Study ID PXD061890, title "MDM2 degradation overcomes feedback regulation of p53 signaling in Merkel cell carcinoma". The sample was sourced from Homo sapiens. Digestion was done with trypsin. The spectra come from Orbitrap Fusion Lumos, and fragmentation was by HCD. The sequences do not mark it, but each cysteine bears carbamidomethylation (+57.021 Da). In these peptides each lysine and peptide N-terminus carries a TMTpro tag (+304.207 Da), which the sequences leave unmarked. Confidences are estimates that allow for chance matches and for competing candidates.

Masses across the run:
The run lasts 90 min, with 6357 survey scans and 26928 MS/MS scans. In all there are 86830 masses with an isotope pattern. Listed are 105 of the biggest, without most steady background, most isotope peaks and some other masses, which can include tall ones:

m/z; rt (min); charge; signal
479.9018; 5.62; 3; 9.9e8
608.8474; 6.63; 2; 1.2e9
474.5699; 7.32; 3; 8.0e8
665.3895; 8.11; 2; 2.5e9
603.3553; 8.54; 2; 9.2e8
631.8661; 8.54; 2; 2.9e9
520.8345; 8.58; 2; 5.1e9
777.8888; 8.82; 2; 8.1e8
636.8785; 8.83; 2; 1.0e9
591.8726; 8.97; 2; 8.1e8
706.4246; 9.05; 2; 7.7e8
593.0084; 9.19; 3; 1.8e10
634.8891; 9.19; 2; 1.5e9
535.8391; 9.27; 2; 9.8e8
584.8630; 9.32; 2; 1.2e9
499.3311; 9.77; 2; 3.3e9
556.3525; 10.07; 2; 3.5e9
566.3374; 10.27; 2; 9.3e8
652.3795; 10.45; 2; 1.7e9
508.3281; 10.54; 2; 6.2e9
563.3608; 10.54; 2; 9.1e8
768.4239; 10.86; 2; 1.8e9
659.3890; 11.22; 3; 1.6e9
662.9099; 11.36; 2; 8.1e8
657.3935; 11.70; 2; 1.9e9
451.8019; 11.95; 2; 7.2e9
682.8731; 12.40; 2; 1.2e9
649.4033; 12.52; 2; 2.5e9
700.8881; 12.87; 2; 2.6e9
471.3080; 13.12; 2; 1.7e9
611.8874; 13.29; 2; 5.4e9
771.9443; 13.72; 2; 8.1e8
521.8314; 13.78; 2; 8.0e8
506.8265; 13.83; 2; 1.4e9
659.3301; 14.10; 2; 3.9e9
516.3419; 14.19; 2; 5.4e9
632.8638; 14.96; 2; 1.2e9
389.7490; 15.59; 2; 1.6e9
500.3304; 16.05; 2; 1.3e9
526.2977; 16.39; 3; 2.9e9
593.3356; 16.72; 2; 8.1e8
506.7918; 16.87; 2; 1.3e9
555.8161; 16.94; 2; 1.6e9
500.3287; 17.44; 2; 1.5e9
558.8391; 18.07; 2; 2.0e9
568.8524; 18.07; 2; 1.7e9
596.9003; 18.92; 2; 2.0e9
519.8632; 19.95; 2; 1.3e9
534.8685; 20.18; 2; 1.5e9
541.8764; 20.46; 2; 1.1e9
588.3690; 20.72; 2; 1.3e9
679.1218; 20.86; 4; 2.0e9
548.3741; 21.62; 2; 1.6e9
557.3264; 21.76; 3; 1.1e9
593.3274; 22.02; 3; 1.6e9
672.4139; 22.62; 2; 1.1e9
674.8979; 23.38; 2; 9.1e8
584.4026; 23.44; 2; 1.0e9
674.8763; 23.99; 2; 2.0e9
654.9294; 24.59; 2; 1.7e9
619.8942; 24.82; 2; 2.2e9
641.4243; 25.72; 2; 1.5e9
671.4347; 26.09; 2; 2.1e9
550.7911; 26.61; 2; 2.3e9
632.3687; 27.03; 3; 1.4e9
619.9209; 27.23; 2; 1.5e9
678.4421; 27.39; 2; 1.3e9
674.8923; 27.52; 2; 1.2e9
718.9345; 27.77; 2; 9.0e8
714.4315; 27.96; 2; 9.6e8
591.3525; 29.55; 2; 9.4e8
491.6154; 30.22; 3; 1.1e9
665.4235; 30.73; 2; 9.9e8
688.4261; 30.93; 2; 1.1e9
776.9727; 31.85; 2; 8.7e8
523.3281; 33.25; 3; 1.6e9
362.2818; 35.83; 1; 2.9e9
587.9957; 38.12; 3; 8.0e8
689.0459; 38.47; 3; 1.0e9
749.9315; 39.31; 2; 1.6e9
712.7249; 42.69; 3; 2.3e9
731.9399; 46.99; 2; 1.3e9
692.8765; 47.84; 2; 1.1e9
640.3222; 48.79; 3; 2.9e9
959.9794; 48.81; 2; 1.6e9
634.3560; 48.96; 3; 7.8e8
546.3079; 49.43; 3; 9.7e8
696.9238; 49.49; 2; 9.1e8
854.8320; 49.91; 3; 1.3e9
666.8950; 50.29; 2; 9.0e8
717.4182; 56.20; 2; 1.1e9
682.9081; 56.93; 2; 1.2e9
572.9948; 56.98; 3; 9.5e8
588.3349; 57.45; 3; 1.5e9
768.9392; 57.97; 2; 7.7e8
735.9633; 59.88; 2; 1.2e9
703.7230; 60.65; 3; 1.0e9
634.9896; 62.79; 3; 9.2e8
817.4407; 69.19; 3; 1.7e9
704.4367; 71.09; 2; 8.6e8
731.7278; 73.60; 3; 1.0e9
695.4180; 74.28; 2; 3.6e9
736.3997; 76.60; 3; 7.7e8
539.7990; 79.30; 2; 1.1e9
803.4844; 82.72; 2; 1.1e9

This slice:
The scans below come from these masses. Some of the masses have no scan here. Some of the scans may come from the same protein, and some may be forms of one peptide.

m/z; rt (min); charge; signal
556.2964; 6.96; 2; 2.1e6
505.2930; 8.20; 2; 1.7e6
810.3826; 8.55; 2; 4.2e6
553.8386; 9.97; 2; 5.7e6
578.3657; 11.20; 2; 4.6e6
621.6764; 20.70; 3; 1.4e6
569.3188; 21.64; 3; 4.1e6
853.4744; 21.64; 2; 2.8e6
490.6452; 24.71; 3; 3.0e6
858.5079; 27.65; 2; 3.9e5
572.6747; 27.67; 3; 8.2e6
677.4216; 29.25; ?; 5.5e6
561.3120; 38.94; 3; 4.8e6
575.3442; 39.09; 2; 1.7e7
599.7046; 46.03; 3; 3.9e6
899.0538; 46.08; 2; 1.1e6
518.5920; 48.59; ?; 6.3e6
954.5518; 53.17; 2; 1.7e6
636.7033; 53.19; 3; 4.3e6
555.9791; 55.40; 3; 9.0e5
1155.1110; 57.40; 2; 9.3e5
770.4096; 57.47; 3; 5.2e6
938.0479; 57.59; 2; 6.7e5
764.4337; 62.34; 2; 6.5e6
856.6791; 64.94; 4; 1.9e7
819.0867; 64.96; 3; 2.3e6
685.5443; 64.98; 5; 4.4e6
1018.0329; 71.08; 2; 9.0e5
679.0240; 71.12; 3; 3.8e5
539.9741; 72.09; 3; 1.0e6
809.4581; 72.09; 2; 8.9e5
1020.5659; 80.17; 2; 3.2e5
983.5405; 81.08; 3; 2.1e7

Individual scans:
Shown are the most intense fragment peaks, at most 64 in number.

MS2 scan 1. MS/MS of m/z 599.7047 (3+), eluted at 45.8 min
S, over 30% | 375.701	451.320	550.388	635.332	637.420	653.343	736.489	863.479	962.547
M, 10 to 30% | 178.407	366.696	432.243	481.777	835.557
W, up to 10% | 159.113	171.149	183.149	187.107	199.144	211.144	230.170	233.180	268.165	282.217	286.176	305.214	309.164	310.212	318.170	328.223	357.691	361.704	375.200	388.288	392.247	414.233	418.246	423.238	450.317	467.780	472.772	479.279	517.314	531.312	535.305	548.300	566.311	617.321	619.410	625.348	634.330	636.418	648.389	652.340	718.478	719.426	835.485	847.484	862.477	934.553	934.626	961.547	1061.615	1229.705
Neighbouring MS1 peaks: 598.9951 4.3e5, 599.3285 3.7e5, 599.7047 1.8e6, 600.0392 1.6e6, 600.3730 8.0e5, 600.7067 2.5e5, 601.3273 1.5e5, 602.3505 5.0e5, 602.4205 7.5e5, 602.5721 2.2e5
Fragment annotation:
m/z 451.320: y1 +K
m/z 550.388: y2 +V
m/z 637.420: y3 +S
m/z 736.489: y4 +V
m/z 835.557: y5 +V
m/z 934.626: y6 +V
m/z 392.247: b1 +S
m/z 479.279: b2 +S
m/z 566.311: b3 +S
m/z 653.343: b4 +S
m/z 863.479: b6 +PL
m/z 962.547: b7 +V
m/z 1061.615: b8 +V
m/z 619.410: y3-H2O
m/z 310.212: y3-H2O++
m/z 718.478: y4-H2O
m/z 548.300: b3-H2O
m/z 635.332: b4-H2O
m/z 1229.705: b10-H2O
m/z 625.348: a4
m/z 835.485: a6
m/z 934.553: a7
m/z 159.113: internal VS-CO
m/z 171.149: internal VV-CO
m/z 183.149: internal PL-CO
m/z 187.107: internal VS
m/z 199.144: internal VV
m/z 211.144: internal PL
m/z 268.165: internal VVS-H2O
m/z 286.176: internal VVS
m/z 305.214: cleaved tag
Likeliest peptide: SSSSPLVVVSVK (confident, 99%)
Source protein: RAD51-associated protein 1 (RAD51AP1, Q96B01)

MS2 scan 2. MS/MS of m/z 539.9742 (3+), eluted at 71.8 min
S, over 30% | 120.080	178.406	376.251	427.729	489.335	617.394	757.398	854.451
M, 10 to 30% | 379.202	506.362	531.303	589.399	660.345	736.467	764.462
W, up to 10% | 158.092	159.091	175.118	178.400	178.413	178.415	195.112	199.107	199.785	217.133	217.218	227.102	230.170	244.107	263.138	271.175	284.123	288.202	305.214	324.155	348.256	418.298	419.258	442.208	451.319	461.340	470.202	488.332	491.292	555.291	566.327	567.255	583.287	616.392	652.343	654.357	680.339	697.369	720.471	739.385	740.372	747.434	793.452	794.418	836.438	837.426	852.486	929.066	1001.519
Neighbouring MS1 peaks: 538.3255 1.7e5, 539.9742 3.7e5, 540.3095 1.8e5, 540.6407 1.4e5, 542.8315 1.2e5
Fragment annotation:
m/z 175.118: y1 +R
m/z 288.202: y2 +L
m/z 531.303: y4 +GW
m/z 660.345: y5 +E
m/z 757.398: y6 +P
m/z 379.202: y6++
m/z 854.451: y7 +P
m/z 427.729: y7++
m/z 1001.519: y8 +F
m/z 376.251: b1 +A
m/z 489.335: b2 +L
m/z 617.394: b3 +Q
m/z 764.462: b4 +F
m/z 158.092: y1-NH3
m/z 271.175: y2-NH3
m/z 739.385: y6-H2O
m/z 740.372: y6-NH3
m/z 836.438: y7-H2O
m/z 837.426: y7-NH3
m/z 747.434: b4-NH3
m/z 348.256: a1
m/z 461.340: a2
m/z 589.399: a3
m/z 736.467: a4
m/z 195.112: internal PP
m/z 199.107: internal PE-CO
m/z 227.102: internal PE
m/z 244.107: internal GW
m/z 284.123: internal PEG
m/z 324.155: internal PPE
m/z 470.202: internal PEGW
m/z 567.255: internal PPEGW
m/z 583.287: internal PEGWL
m/z 680.339: internal PPEGWL
m/z 120.080: imm F
m/z 159.091: imm W
m/z 305.214: cleaved tag
Likeliest peptide: ALQFPPEGWLR (confident, 99%)
Source protein: Serine/threonine-protein phosphatase PGAM5, mitochondrial (PGAM5, Q96HS1)

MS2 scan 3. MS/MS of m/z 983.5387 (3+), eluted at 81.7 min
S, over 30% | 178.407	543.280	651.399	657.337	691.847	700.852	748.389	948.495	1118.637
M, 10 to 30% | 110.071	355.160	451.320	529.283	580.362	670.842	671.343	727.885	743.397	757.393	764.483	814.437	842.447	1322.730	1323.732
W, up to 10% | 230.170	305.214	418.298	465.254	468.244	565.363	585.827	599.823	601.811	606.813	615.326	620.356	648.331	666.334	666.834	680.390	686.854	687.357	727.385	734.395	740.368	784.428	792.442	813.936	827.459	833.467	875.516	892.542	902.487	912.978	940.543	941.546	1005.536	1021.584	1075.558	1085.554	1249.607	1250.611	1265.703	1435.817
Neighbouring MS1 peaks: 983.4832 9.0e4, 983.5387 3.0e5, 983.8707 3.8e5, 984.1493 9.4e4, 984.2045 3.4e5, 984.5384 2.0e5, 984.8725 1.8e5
Fragment annotation:
m/z 451.320: y1 +K
m/z 580.362: y2 +E
m/z 651.399: y3 +A
m/z 764.483: y4 +I
m/z 892.542: y5 +Q
m/z 1021.584: y6 +E
m/z 1118.637: y7 +P
m/z 1265.703: y8 +F
m/z 1322.730: y9 +G
m/z 1435.817: y10 +I
m/z 418.298: b1 +I
m/z 620.356: b3 +SD
m/z 734.395: b4 +N
m/z 833.467: b5 +V
m/z 948.495: b6 +D
m/z 1085.554: b7 +H
m/z 543.280: b7++
m/z 599.823: b8++ +I
m/z 657.337: b9++ +D
m/z 700.852: b10++ +S
m/z 757.393: b11++ +L
m/z 813.936: b12++ +I
m/z 842.447: b13++ +G
m/z 875.516: y5-NH3
m/z 648.331: b9-H2O++
m/z 691.847: b10-H2O++
m/z 748.389: b11-H2O++
m/z 355.160: internal PEQ
m/z 468.244: internal PEQI
m/z 110.071: imm H
m/z 305.214: cleaved tag
m/z 814.437: b12++ isotope
m/z 1323.732: y9 isotope
Likeliest peptide: ISDNVDHIDSLIGFPEQIAEK (confident, 99%)
Source protein: Leucine-rich repeat-containing protein 42 (LRRC42, Q9Y546)

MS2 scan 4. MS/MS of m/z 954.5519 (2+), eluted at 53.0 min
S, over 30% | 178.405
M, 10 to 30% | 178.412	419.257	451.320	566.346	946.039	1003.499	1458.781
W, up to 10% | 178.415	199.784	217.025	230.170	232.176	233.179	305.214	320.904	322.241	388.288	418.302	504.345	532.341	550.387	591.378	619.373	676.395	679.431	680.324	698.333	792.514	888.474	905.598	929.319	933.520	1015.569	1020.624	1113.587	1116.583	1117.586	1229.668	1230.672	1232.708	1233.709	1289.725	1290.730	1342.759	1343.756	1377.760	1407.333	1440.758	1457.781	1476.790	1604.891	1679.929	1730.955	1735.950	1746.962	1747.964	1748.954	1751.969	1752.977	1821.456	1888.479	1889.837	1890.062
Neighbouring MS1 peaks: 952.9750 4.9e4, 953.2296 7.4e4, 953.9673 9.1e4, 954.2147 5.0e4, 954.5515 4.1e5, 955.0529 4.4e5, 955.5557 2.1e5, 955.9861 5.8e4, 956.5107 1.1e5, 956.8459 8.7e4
Fragment annotation:
m/z 451.320: y1 +K
m/z 566.346: y2 +D
m/z 679.431: y3 +I
m/z 792.514: y4 +L
m/z 905.598: y5 +L
m/z 1020.624: y6 +D
m/z 1232.708: y8 +PD
m/z 1289.725: y9 +G
m/z 419.257: b1 +N
m/z 532.341: b2 +L
m/z 619.373: b3 +S
m/z 676.395: b4 +G
m/z 888.474: b6 +PD
m/z 1003.499: b7 +D
m/z 1116.583: b8 +L
m/z 1229.668: b9 +L
m/z 1342.759: b10 +I
m/z 1457.781: b11 +D
m/z 1440.758: b11-NH3
m/z 504.345: a2
m/z 591.378: a3
m/z 946.039: p-NH3++
m/z 305.214: cleaved tag
Likeliest peptide: NLSGPDDLLIDK (confident, 99%)
Source protein: Protein MMS22-like (MMS22L, Q6ZRQ5)

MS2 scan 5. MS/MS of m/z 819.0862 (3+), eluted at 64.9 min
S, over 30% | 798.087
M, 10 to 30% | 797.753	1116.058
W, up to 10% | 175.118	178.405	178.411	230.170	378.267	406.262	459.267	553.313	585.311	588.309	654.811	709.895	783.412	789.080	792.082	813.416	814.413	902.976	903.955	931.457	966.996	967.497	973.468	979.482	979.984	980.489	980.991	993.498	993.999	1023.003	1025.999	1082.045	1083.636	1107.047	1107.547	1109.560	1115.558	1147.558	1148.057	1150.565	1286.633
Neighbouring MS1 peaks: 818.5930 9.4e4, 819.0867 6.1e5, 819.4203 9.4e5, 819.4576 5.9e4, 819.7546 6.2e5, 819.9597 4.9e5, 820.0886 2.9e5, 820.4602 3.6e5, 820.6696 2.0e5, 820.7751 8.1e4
Fragment annotation:
m/z 175.118: y1 +R
m/z 459.267: y4 +GIN
m/z 588.309: y5 +E
m/z 973.468: y8 +QQE
m/z 1286.633: y11 +ALE
m/z 406.262: b1 +T
m/z 378.267: a1
m/z 797.753: p-CH4SO+++
m/z 813.416: p-NH3+++
Likeliest peptide: TPM(ox)GIVLDALEQQEEGINR and a sodium ion in place of a proton (+21.982 Da), position not fixed by the fragments (tentative, 40%)
Source protein: PRA1 family protein 3 (ARL6IP5, O75915), if the peptide is right

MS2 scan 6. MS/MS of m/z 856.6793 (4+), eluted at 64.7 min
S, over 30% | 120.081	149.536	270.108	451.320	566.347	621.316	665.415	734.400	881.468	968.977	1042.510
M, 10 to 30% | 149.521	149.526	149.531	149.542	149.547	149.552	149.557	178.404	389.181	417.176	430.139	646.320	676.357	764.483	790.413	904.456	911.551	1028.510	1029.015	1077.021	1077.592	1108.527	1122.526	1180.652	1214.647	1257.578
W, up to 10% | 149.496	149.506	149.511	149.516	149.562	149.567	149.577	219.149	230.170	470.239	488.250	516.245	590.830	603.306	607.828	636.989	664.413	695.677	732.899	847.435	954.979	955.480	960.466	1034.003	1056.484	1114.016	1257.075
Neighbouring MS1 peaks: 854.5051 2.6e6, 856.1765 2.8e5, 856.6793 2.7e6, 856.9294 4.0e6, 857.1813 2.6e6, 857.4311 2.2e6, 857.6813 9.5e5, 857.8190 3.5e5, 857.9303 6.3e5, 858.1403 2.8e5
Fragment annotation:
m/z 451.320: y1 +K
m/z 566.347: y2 +D
m/z 665.415: y3 +V
m/z 764.483: y4 +V
m/z 911.551: y5 +F
m/z 1180.652: y8 +PGD
m/z 590.830: y8++
m/z 621.316: b3 +SND
m/z 734.400: b4 +L
m/z 881.468: b5 +F
m/z 1077.592: b7 +PV
m/z 1214.647: b8 +H
m/z 607.828: b8++
m/z 676.357: b9++ +H
m/z 732.899: b10++ +L
m/z 790.413: b11++ +D
m/z 847.435: b12++ +N
m/z 904.456: b13++ +N
m/z 603.306: b13+++
m/z 968.977: b14++ +E
m/z 646.320: b14+++
m/z 1042.510: b15++ +F
m/z 1122.526: b16++ +C
m/z 1257.075: b19++ +PGD
m/z 960.466: b14-NH3++
m/z 1034.003: b15-NH3++
m/z 1114.016: b16-NH3++
m/z 270.108: internal PGD
m/z 417.176: internal PGDF
m/z 430.139: internal CPGD
m/z 516.245: internal PGDFV
m/z 120.081: imm F
m/z 1257.578: b19++ isotope
Likeliest peptide: SNDLFPVHHLDNNEFCPGDFVVDK (confident, 99%)
Source protein: (E3-independent) E2 ubiquitin-conjugating enzyme (UBE2O, Q9C0C9)

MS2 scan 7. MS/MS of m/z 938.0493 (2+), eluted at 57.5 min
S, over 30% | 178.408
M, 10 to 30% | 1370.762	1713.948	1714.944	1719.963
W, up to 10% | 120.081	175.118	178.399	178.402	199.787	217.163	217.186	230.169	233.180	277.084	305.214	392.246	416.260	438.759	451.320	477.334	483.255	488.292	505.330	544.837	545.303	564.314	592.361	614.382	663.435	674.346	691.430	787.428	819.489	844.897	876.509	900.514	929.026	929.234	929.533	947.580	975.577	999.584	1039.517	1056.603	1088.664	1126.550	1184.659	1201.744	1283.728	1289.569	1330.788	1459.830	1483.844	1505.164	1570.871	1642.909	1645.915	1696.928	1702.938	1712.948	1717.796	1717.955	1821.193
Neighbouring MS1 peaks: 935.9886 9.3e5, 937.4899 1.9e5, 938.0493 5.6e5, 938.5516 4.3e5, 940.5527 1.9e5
Fragment annotation:
m/z 175.118: y1 +R
m/z 416.260: y3 +QL
m/z 545.303: y4 +E
m/z 674.346: y5 +E
m/z 787.428: y6 +L
m/z 900.514: y7 +I
m/z 999.584: y8 +V
m/z 1056.603: y9 +G
m/z 1184.659: y10 +Q
m/z 1283.728: y11 +V
m/z 1370.762: y12 +S
m/z 1483.844: y13 +I
m/z 392.246: b1 +S
m/z 505.330: b2 +I
m/z 592.361: b3 +S
m/z 691.430: b4 +V
m/z 819.489: b5 +Q
m/z 876.509: b6 +G
m/z 975.577: b7 +V
m/z 1088.664: b8 +I
m/z 1201.744: b9 +L
m/z 1330.788: b10 +E
m/z 1459.830: b11 +E
m/z 1570.871: b12-NH3
m/z 477.334: a2
m/z 663.435: a4
m/z 947.580: a7
m/z 929.533: p-NH3++
m/z 305.214: cleaved tag
Likeliest peptide: SISVQGVILEEQLR (confident, 99%)
Source protein: Protein MMS22-like (MMS22L, Q6ZRQ5)

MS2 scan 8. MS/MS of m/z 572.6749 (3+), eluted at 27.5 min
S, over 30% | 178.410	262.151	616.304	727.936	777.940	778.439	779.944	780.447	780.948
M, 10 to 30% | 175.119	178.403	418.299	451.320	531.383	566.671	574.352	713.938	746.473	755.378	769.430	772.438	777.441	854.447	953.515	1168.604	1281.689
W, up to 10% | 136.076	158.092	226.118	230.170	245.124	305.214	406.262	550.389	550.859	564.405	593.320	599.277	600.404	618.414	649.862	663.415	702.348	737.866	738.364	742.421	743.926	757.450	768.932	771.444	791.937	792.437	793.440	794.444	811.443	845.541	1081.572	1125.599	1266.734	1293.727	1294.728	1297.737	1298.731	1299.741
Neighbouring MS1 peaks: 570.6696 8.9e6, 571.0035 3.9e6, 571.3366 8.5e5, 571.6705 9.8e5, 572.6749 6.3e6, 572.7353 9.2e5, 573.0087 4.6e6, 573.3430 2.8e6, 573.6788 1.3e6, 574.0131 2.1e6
Fragment annotation:
m/z 175.119: y1 +R
m/z 262.151: y2 +S
m/z 616.304: y5 +PQE
m/z 593.320: y10++
m/z 649.862: y11++ +L
m/z 418.299: b1 +L
m/z 531.383: b2 +L
m/z 618.414: b3 +S
m/z 746.473: b4 +Q
m/z 845.541: b5 +V
m/z 550.859: b7++ +VR
m/z 663.415: b9++ +PQ
m/z 727.936: b10++ +E
m/z 158.092: y1-NH3
m/z 245.124: y2-NH3
m/z 599.277: y5-NH3
m/z 755.378: y6-NH3
m/z 854.447: y7-NH3
m/z 953.515: y8-NH3
m/z 1081.572: y9-NH3
m/z 1168.604: y10-NH3
m/z 1281.689: y11-NH3
m/z 600.404: b3-H2O
m/z 566.671: p-H2O+++
m/z 305.214: cleaved tag
Likeliest peptide: LLSQVVRPQESR (confident, 99%)
Source protein: Zinc finger CCCH domain-containing protein 13 (ZC3H13, Q5T200)

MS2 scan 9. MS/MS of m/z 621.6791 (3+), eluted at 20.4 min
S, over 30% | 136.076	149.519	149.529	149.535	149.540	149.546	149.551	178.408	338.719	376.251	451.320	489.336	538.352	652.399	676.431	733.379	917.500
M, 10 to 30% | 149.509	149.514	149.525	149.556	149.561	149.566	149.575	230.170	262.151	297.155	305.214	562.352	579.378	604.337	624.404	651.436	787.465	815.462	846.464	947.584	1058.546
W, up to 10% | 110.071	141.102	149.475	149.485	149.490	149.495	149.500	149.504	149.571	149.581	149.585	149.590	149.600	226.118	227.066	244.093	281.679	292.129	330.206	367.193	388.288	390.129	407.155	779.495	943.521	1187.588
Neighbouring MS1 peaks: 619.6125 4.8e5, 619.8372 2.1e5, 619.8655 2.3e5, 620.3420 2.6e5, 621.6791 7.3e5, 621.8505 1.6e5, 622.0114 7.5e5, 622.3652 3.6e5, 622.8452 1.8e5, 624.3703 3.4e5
Fragment annotation:
m/z 451.320: y1 +K
m/z 579.378: y2 +Q
m/z 676.431: y3 +P
m/z 338.719: y3++
m/z 376.251: b1 +A
m/z 489.336: b2 +L
m/z 652.399: b3 +Y
m/z 815.462: b4 +Y
m/z 943.521: b5 +Q
m/z 1058.546: b6 +D
m/z 1187.588: b7 +E
m/z 562.352: y2-NH3
m/z 281.679: y2-NH3++
m/z 330.206: y3-NH3++
m/z 787.465: y4-H2O
m/z 624.404: a3
m/z 407.155: internal YQD
m/z 136.076: imm Y
m/z 305.214: cleaved tag
Likeliest peptide: ALYYQDEPQK (confident, 99%)
Source protein: RNA-binding protein 41 (RBM41, Q96IZ5)

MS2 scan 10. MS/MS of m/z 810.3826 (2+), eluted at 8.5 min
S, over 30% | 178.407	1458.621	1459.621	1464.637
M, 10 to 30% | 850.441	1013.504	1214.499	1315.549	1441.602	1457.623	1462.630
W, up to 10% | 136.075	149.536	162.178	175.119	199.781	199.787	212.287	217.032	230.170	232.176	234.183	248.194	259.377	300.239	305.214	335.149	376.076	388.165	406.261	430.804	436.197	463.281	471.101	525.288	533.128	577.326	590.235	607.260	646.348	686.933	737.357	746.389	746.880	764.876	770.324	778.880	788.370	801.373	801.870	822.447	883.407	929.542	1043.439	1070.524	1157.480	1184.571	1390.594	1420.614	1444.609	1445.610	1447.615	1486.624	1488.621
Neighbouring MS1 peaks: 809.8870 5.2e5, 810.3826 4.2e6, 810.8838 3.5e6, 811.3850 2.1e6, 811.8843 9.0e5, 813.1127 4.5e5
Fragment annotation:
m/z 175.119: y1 +R
m/z 335.149: y2 +C
m/z 436.197: y3 +T
m/z 607.260: y5 +GN
m/z 770.324: y6 +Y
m/z 883.407: y7 +L
m/z 1043.439: y8 +C
m/z 1157.480: y9 +N
m/z 1214.499: y10 +G
m/z 406.261: b1 +T
m/z 463.281: b2 +G
m/z 577.326: b3 +N
m/z 737.357: b4 +C
m/z 850.441: b5 +L
m/z 1013.504: b6 +Y
m/z 1070.524: b7 +G
m/z 1184.571: b8 +N
m/z 590.235: y5-NH3
m/z 822.447: a5
m/z 801.373: p-H2O++
m/z 801.870: p-NH3++
m/z 388.165: internal NCL
m/z 136.075: imm Y
m/z 305.214: cleaved tag
Likeliest peptide: TGNCLYGNTCR (confident, 99%)
Source protein: Zinc finger CCCH domain-containing protein 13 (ZC3H13, Q5T200)

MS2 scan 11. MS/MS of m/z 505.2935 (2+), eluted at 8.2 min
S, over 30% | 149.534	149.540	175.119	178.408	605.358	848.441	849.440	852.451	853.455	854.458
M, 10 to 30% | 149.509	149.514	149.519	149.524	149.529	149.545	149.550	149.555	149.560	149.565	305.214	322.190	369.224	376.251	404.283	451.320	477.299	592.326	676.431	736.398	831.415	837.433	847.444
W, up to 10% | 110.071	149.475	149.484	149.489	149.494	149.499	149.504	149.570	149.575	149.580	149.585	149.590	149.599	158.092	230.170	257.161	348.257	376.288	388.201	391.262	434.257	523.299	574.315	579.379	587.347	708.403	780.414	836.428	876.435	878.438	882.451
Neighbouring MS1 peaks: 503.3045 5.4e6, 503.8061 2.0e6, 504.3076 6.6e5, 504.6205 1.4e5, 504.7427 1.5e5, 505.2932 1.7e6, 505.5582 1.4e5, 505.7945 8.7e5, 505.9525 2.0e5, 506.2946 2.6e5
Fragment annotation:
m/z 175.119: y1 +R
m/z 376.251: b1 +A
m/z 605.358: b4 +SAA
m/z 736.398: b5 +M
m/z 158.092: y1-NH3
m/z 257.161: y2-NH3
m/z 388.201: y3-NH3
m/z 587.347: b4-H2O
m/z 348.257: a1
m/z 708.403: a5
m/z 305.214: cleaved tag
Likeliest peptide: ASAAMVR (fairly confident, 90%)
Source protein: HEAT repeat-containing protein 5B (HEATR5B, Q9P2D3)

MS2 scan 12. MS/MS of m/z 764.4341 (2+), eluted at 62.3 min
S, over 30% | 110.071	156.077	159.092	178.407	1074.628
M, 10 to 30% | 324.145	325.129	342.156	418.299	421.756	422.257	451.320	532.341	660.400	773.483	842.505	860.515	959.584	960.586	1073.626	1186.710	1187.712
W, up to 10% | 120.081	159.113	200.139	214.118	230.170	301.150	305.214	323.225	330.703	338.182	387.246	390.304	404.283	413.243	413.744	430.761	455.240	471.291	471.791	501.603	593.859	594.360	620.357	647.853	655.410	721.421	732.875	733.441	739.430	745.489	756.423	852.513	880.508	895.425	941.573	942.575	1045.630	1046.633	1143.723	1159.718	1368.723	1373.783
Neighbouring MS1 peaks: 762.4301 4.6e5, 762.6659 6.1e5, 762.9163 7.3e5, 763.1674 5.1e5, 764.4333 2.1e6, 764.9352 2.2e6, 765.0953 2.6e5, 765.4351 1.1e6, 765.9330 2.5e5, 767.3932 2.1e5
Fragment annotation:
m/z 156.077: y1 +H
m/z 342.156: y2 +W
m/z 455.240: y3 +L
m/z 418.299: b1 +L
m/z 532.341: b2 +N
m/z 660.400: b3 +Q
m/z 773.483: b4 +L
m/z 860.515: b5 +S
m/z 959.584: b6 +V
m/z 1073.626: b7 +N
m/z 1186.710: b8 +L
m/z 324.145: y2-H2O
m/z 842.505: b5-H2O
m/z 941.573: b6-H2O
m/z 390.304: a1
m/z 745.489: a4
m/z 1045.630: a7
m/z 214.118: internal VN
m/z 301.150: internal SVN
m/z 110.071: imm H
m/z 159.092: imm W
m/z 305.214: cleaved tag
m/z 942.575: b6-H2O isotope
Likeliest peptide: LNQLSVNLWH (confident, 99%)
Source protein: VPS35 endosomal protein-sorting factor-like (VPS35L, Q7Z3J2)

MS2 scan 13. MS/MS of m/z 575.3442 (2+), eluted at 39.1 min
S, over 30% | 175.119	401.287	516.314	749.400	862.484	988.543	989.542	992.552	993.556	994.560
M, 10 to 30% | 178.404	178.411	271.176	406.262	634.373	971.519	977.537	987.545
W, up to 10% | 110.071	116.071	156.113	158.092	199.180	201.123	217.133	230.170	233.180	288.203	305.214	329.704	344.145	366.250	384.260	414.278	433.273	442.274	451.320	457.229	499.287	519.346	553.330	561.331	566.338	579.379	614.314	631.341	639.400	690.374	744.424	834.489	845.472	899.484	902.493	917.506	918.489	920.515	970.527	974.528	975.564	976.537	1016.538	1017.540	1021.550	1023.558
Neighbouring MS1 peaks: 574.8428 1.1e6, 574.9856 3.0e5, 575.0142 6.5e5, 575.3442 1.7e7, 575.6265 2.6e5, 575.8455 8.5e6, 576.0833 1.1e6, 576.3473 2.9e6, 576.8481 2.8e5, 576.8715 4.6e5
Fragment annotation:
m/z 175.119: y1 +R
m/z 288.203: y2 +L
m/z 401.287: y3 +L
m/z 516.314: y4 +D
m/z 631.341: y5 +D
m/z 744.424: y6 +I
m/z 406.262: b1 +T
m/z 519.346: b2 +I
m/z 634.373: b3 +D
m/z 749.400: b4 +D
m/z 862.484: b5 +L
m/z 975.564: b6 +L
m/z 158.092: y1-NH3
m/z 271.176: y2-NH3
m/z 384.260: y3-NH3
m/z 499.287: y4-NH3
m/z 614.314: y5-NH3
m/z 834.489: a5
m/z 566.338: p-H2O++
m/z 344.145: internal IDD
m/z 457.229: internal IDDL
m/z 305.214: cleaved tag
Likeliest peptide: TIDDLLR (confident, 99%)
Source protein: E3 ubiquitin-protein ligase RAD18 (RAD18, Q9NS91)

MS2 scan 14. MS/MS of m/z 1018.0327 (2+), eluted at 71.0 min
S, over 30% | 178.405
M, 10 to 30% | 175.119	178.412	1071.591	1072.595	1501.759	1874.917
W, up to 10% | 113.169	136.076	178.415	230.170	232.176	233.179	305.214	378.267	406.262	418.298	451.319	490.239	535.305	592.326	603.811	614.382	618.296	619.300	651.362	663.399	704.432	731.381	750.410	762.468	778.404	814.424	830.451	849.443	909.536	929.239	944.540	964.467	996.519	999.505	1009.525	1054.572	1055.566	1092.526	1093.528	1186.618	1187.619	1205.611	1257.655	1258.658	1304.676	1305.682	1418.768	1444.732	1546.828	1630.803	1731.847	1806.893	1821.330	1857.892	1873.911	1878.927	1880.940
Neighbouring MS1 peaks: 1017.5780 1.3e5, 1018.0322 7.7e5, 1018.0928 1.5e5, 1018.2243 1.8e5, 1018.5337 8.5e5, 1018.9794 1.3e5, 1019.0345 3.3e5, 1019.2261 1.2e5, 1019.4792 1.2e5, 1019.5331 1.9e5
Fragment annotation:
m/z 175.119: y1 +R
m/z 490.239: y3 +WE
m/z 618.296: y4 +Q
m/z 731.381: y5 +L
m/z 830.451: y6 +V
m/z 1071.591: y8 +QI
m/z 1186.618: y9 +D
m/z 1257.655: y10 +A
m/z 406.262: b1 +T
m/z 535.305: b2 +E
m/z 592.326: b3 +G
m/z 778.404: b4 +W
m/z 849.443: b5 +A
m/z 964.467: b6 +D
m/z 1092.526: b7 +Q
m/z 1205.611: b8 +I
m/z 1304.676: b9 +V
m/z 1054.572: y8-NH3
m/z 378.267: a1
m/z 750.410: a4
m/z 1009.525: p-NH3++
m/z 305.214: cleaved tag
m/z 1072.595: y8 isotope
m/z 1093.528: b7 isotope
m/z 1187.619: y9 isotope
m/z 1305.682: b9 isotope
Likeliest peptide: TEGWADQIVLQWER (confident, 99%)
Source protein: Leucine-rich repeat-containing protein 42 (LRRC42, Q9Y546)

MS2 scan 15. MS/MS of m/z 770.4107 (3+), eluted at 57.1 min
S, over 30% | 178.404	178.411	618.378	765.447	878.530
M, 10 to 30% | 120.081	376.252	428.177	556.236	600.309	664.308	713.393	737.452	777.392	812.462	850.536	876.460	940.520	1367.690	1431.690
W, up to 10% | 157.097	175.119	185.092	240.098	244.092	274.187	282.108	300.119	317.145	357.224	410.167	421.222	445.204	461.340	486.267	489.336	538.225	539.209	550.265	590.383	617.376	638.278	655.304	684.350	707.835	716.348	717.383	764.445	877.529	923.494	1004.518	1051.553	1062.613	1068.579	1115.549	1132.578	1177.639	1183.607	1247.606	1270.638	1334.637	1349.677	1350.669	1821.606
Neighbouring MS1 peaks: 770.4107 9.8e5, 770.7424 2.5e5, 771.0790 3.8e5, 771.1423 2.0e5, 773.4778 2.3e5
Fragment annotation:
m/z 175.119: y1 +R
m/z 274.187: y2 +V
m/z 421.222: y3 +M(ox)
m/z 550.265: y4 +E
m/z 664.308: y5 +N
m/z 777.392: y6 +I
m/z 876.460: y7 +V
m/z 1004.518: y8 +Q
m/z 1132.578: y9 +Q
m/z 1247.606: y10 +D
m/z 1334.637: y11 +S
m/z 1431.690: y12 +P
m/z 716.348: y12++
m/z 376.252: b1 +A
m/z 489.336: b2 +L
m/z 618.378: b3 +E
m/z 765.447: b4 +F
m/z 878.530: b5 +I
m/z 1062.613: b7 +PS
m/z 1177.639: b8 +D
m/z 357.224: y3-CH4SO
m/z 486.267: y4-CH4SO
m/z 600.309: y5-CH4SO
m/z 713.393: y6-CH4SO
m/z 812.462: y7-CH4SO
m/z 940.520: y8-CH4SO
m/z 1068.579: y9-CH4SO
m/z 1115.549: y9-NH3
m/z 1183.607: y10-CH4SO
m/z 1270.638: y11-CH4SO
m/z 1367.690: y12-CH4SO
m/z 684.350: y12-CH4SO++
m/z 707.835: y12-NH3++
m/z 461.340: a2
m/z 590.383: a3
m/z 737.452: a4
m/z 850.536: a5
m/z 157.097: internal PS-CO
m/z 185.092: internal PS
m/z 244.092: internal DQ
m/z 282.108: internal PSD-H2O
m/z 300.119: internal PSD
m/z 428.177: internal PSDQ
m/z 556.236: internal PSDQQ
m/z 655.304: internal PSDQQV
m/z 120.081: imm F
Likeliest peptide: ALEFIPSDQQVINEM(ox)VR (confident, 99%)
Source protein: Isoform 2 of Pumilio homolog 1 (PUM1, Q14671-2)

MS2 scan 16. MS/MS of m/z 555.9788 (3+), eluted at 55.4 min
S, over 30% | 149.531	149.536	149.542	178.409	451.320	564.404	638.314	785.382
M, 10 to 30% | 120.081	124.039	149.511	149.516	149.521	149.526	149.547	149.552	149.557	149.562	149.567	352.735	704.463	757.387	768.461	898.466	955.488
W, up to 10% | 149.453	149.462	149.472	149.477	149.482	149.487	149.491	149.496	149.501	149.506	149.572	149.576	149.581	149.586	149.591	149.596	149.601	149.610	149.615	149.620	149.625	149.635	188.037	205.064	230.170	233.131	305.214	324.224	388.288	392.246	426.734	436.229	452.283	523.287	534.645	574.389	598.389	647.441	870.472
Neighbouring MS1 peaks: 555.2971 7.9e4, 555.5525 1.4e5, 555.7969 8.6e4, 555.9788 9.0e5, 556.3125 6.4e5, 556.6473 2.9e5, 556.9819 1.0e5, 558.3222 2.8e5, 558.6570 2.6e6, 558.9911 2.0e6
Fragment annotation:
m/z 451.320: y1 +K
m/z 564.404: y2 +I
m/z 768.461: y4 +GM(ox)
m/z 392.246: b1 +S
m/z 523.287: b2 +M
m/z 638.314: b3 +D
m/z 785.382: b4 +F
m/z 898.466: b5 +I
m/z 955.488: b6 +G
m/z 647.441: y3-CH4SO
m/z 704.463: y4-CH4SO
m/z 757.387: a4
m/z 870.472: a5
m/z 534.645: p-CH4SO+++
m/z 205.064: internal GM(ox)
m/z 120.081: imm F
m/z 305.214: cleaved tag
Likeliest peptide: SMDFIGM(ox)IK (confident, 99%)
Source protein: VPS35 endosomal protein-sorting factor-like (VPS35L, Q7Z3J2)

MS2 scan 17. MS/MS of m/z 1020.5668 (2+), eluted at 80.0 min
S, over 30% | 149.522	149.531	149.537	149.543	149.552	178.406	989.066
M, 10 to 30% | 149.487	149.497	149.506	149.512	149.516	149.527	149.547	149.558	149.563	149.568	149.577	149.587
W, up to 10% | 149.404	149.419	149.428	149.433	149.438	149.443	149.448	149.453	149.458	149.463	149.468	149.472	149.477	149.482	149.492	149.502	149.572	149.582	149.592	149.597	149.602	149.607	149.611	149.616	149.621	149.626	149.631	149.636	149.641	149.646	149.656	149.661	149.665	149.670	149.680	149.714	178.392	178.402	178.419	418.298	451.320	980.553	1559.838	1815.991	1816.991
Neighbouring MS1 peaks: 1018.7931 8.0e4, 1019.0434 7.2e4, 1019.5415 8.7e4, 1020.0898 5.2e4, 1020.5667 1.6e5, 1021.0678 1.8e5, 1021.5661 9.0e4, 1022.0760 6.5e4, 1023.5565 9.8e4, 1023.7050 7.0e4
Fragment annotation:
m/z 418.298: b1 +L
Likeliest peptide: LGNNALLLNSVM(ox)SAFR (tentative, 60%)
Source protein: VPS35 endosomal protein-sorting factor-like (VPS35L, Q7Z3J2), if the peptide is right

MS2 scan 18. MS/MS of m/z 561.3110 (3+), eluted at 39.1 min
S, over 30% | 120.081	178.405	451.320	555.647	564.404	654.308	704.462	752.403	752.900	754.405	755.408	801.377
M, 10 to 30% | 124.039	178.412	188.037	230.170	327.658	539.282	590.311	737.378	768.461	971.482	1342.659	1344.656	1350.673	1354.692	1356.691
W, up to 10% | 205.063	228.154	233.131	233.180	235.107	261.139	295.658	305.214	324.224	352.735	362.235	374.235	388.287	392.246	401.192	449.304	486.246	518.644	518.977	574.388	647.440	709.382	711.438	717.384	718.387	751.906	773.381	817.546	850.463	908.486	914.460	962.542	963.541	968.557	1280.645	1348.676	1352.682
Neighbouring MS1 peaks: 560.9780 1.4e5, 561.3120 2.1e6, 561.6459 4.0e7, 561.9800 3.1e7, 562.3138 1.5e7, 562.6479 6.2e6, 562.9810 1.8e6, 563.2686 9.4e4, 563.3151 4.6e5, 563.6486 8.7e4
Against scan 16, this peptide measures about 16.00 Da heavier. Shared peaks include that scan's b1, y1, y2 and y4. Shifted by that mass: that scan's b2 to 539.282, b3 to 654.308, b4 to 801.377, b5 to 914.460, b6 to 971.482.
Fragment annotation:
m/z 451.320: y1 +K
m/z 564.404: y2 +I
m/z 711.438: y3 +M(ox)
m/z 768.461: y4 +G
m/z 392.246: b1 +S
m/z 539.282: b2 +M(ox)
m/z 654.308: b3 +D
m/z 801.377: b4 +F
m/z 914.460: b5 +I
m/z 971.482: b6 +G
m/z 647.440: y3-CH4SO
m/z 704.462: y4-CH4SO
m/z 817.546: y5-CH4SO
m/z 590.311: b3-CH4SO
m/z 737.378: b4-CH4SO
m/z 850.463: b5-CH4SO
m/z 773.381: a4
m/z 120.081: imm F
m/z 305.214: cleaved tag
Likeliest peptide: SM(ox)DFIGM(ox)IK (confident, 99%)
Source protein: VPS35 endosomal protein-sorting factor-like (VPS35L, Q7Z3J2)

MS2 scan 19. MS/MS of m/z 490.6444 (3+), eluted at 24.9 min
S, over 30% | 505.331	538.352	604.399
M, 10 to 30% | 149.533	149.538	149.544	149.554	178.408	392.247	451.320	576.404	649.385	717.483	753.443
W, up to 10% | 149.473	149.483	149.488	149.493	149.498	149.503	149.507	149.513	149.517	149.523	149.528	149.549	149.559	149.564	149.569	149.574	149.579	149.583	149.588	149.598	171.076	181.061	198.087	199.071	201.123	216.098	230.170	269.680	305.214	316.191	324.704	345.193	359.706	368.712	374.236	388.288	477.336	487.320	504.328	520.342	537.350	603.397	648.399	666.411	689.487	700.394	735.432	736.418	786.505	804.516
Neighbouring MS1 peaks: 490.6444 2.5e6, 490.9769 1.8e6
Fragment annotation:
m/z 451.320: y1 +K
m/z 538.352: y2 +S
m/z 269.680: y2++
m/z 666.411: y3 +Q
m/z 753.443: y4 +S
m/z 392.247: b1 +S
m/z 505.331: b2 +L
m/z 604.399: b3 +V
m/z 717.483: b4 +L
m/z 804.516: b5 +S
m/z 520.342: y2-H2O
m/z 648.399: y3-H2O
m/z 649.385: y3-NH3
m/z 324.704: y3-H2O++
m/z 735.432: y4-H2O
m/z 736.418: y4-NH3
m/z 368.712: y4-NH3++
m/z 487.320: b2-H2O
m/z 786.505: b5-H2O
m/z 477.336: a2
m/z 576.404: a3
m/z 689.487: a4
m/z 198.087: internal SQ-H2O
m/z 201.123: internal LS
m/z 216.098: internal SQ
m/z 305.214: cleaved tag
Likeliest peptide: SLVLSQSK (confident, 99%)
Source protein: Semaphorin-4C (SEMA4C, Q9C0C4)

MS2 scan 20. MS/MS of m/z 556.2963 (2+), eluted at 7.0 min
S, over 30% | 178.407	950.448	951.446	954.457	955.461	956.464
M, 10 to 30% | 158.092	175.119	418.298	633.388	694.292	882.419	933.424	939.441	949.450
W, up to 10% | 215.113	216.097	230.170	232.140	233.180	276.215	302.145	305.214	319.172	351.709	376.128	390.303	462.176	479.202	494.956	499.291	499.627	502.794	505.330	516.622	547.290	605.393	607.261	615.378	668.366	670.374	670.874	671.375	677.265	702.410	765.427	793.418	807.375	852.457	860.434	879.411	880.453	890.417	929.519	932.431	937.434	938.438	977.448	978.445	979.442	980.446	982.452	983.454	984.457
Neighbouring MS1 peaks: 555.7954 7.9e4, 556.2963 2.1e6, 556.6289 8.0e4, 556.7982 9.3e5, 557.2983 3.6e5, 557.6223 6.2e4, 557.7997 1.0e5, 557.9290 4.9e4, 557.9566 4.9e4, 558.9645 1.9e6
Fragment annotation:
m/z 175.119: y1 +R
m/z 232.140: y2 +G
m/z 319.172: y3 +S
m/z 479.202: y4 +C
m/z 607.261: y5 +Q
m/z 694.292: y6 +S
m/z 418.298: b1 +L
m/z 505.330: b2 +S
m/z 633.388: b3 +Q
m/z 793.418: b4 +C
m/z 880.453: b5 +S
m/z 158.092: y1-NH3
m/z 215.113: y2-NH3
m/z 302.145: y3-NH3
m/z 462.176: y4-NH3
m/z 677.265: y6-NH3
m/z 615.378: b3-H2O
m/z 390.303: a1
m/z 605.393: a3
m/z 765.427: a4
m/z 852.457: a5
m/z 547.290: p-H2O++
m/z 305.214: cleaved tag
Likeliest peptide: LSQCSGR (confident, 99%)
Source protein: (E3-independent) E2 ubiquitin-conjugating enzyme (UBE2O, Q9C0C9)

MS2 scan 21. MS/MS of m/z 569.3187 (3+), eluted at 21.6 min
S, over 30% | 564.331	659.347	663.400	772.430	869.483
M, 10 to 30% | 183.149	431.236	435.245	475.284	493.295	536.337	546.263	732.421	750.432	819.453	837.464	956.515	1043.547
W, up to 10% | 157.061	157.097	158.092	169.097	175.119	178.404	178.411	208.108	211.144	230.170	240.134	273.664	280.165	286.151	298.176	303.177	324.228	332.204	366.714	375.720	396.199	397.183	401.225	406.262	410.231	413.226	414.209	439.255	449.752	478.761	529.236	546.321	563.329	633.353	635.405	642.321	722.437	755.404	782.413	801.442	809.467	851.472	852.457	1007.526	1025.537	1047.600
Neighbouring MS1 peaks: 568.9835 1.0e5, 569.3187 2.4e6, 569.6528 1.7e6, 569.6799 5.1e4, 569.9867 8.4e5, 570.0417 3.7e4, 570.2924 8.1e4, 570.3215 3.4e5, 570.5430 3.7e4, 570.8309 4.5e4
Fragment annotation:
m/z 175.119: y1 +R
m/z 303.177: y2 +Q
m/z 431.236: y3 +Q
m/z 546.263: y4 +D
m/z 659.347: y5 +L
m/z 772.430: y6 +L
m/z 869.483: y7 +P
m/z 435.245: y7++
m/z 956.515: y8 +S
m/z 478.761: y8++
m/z 1043.547: y9 +S
m/z 406.262: b1 +T
m/z 493.295: b2 +S
m/z 564.331: b3 +A
m/z 663.400: b4 +V
m/z 750.432: b5 +S
m/z 837.464: b6 +S
m/z 1047.600: b8 +PL
m/z 158.092: y1-NH3
m/z 286.151: y2-NH3
m/z 413.226: y3-H2O
m/z 414.209: y3-NH3
m/z 529.236: y4-NH3
m/z 642.321: y5-NH3
m/z 755.404: y6-NH3
m/z 851.472: y7-H2O
m/z 852.457: y7-NH3
m/z 1025.537: y9-H2O
m/z 475.284: b2-H2O
m/z 546.321: b3-H2O
m/z 732.421: b5-H2O
m/z 819.453: b6-H2O
m/z 536.337: a3
m/z 635.405: a4
m/z 722.437: a5
m/z 809.467: a6
m/z 183.149: internal PL-CO
m/z 211.144: internal PL
m/z 280.165: internal SPL-H2O
m/z 298.176: internal SPL
m/z 324.228: internal PLL
m/z 439.255: internal PLLD
Likeliest peptide: TSAVSSPLLDQQR (confident, 99%)
Source protein: Zinc finger CCCH domain-containing protein 13 (ZC3H13, Q5T200)

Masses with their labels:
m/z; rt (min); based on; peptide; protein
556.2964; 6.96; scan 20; LSQCSGR; UBE2O
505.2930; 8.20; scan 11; ASAAMVR; HEATR5B
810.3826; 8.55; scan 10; TGNCLYGNTCR; ZC3H13
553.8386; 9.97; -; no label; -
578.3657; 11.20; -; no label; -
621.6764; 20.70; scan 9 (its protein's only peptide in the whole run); ALYYQDEPQK; RBM41 (rests on one peptide)
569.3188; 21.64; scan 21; TSAVSSPLLDQQR; ZC3H13
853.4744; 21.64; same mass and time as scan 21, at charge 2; TSAVSSPLLDQQR; ZC3H13
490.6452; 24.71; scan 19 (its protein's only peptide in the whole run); SLVLSQSK; SEMA4C (rests on one peptide)
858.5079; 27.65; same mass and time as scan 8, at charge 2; LLSQVVRPQESR; ZC3H13
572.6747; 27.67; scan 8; LLSQVVRPQESR; ZC3H13
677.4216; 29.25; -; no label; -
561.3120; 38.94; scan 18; SM(ox)DFIGM(ox)IK; VPS35L
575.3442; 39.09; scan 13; TIDDLLR; RAD18
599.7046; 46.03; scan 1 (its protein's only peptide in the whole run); SSSSPLVVVSVK; RAD51AP1 (rests on one peptide)
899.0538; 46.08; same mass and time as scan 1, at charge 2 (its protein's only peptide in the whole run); SSSSPLVVVSVK; RAD51AP1 (rests on one peptide)
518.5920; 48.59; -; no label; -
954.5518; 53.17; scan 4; NLSGPDDLLIDK; MMS22L
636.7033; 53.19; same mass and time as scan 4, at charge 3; NLSGPDDLLIDK; MMS22L
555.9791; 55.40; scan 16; SMDFIGM(ox)IK; VPS35L
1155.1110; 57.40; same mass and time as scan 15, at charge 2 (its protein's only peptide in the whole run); ALEFIPSDQQVINEM(ox)VR; PUM1 (rests on one peptide)
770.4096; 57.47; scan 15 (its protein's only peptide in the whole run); ALEFIPSDQQVINEM(ox)VR; PUM1 (rests on one peptide)
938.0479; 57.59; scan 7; SISVQGVILEEQLR; MMS22L
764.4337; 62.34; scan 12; LNQLSVNLWH; VPS35L
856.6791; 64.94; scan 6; SNDLFPVHHLDNNEFCPGDFVVDK; UBE2O
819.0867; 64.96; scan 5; TPM(ox)GIVLDALEQQEEGINR and a sodium ion in place of a proton (+21.982 Da), position not fixed by the fragments (only a guess); ARL6IP5, if the peptide is right
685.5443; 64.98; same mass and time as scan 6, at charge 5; SNDLFPVHHLDNNEFCPGDFVVDK; UBE2O
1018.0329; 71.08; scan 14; TEGWADQIVLQWER; LRRC42
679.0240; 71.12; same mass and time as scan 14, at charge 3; TEGWADQIVLQWER; LRRC42
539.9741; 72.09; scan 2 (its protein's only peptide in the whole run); ALQFPPEGWLR; PGAM5 (rests on one peptide)
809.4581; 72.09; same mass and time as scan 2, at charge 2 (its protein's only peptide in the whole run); ALQFPPEGWLR; PGAM5 (rests on one peptide)
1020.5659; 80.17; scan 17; LGNNALLLNSVM(ox)SAFR (uncertain); VPS35L, if the peptide is right
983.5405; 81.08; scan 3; ISDNVDHIDSLIGFPEQIAEK; LRRC42

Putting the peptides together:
- Scans 3 and 14: 2 peptides of Leucine-rich repeat-containing protein 42 (LRRC42, Q9Y546). These scans cover residues 97-117 and 303-316 of its 428 residues.
- Scans 4 and 7: 2 peptides of Protein MMS22-like (MMS22L, Q6ZRQ5). These scans cover residues 390-403 and 828-839 of its 1243 residues.
- Scans 6 and 20: 2 peptides of (E3-independent) E2 ubiquitin-conjugating enzyme (UBE2O, Q9C0C9). These scans cover residues 570-593 and 1022-1028 of its 1292 residues.
- Scans 8, 10 and 21: 3 peptides of Zinc finger CCCH domain-containing protein 13 (ZC3H13, Q5T200). These scans cover residues 48-58, 237-249 and 863-874 of its 1668 residues.
- Scans 12, 16 and 18: 2 peptides of VPS35 endosomal protein-sorting factor-like (VPS35L, Q7Z3J2). These scans cover residues 444-452 and 909-918 of its 963 residues. Scan 17 may belong here too.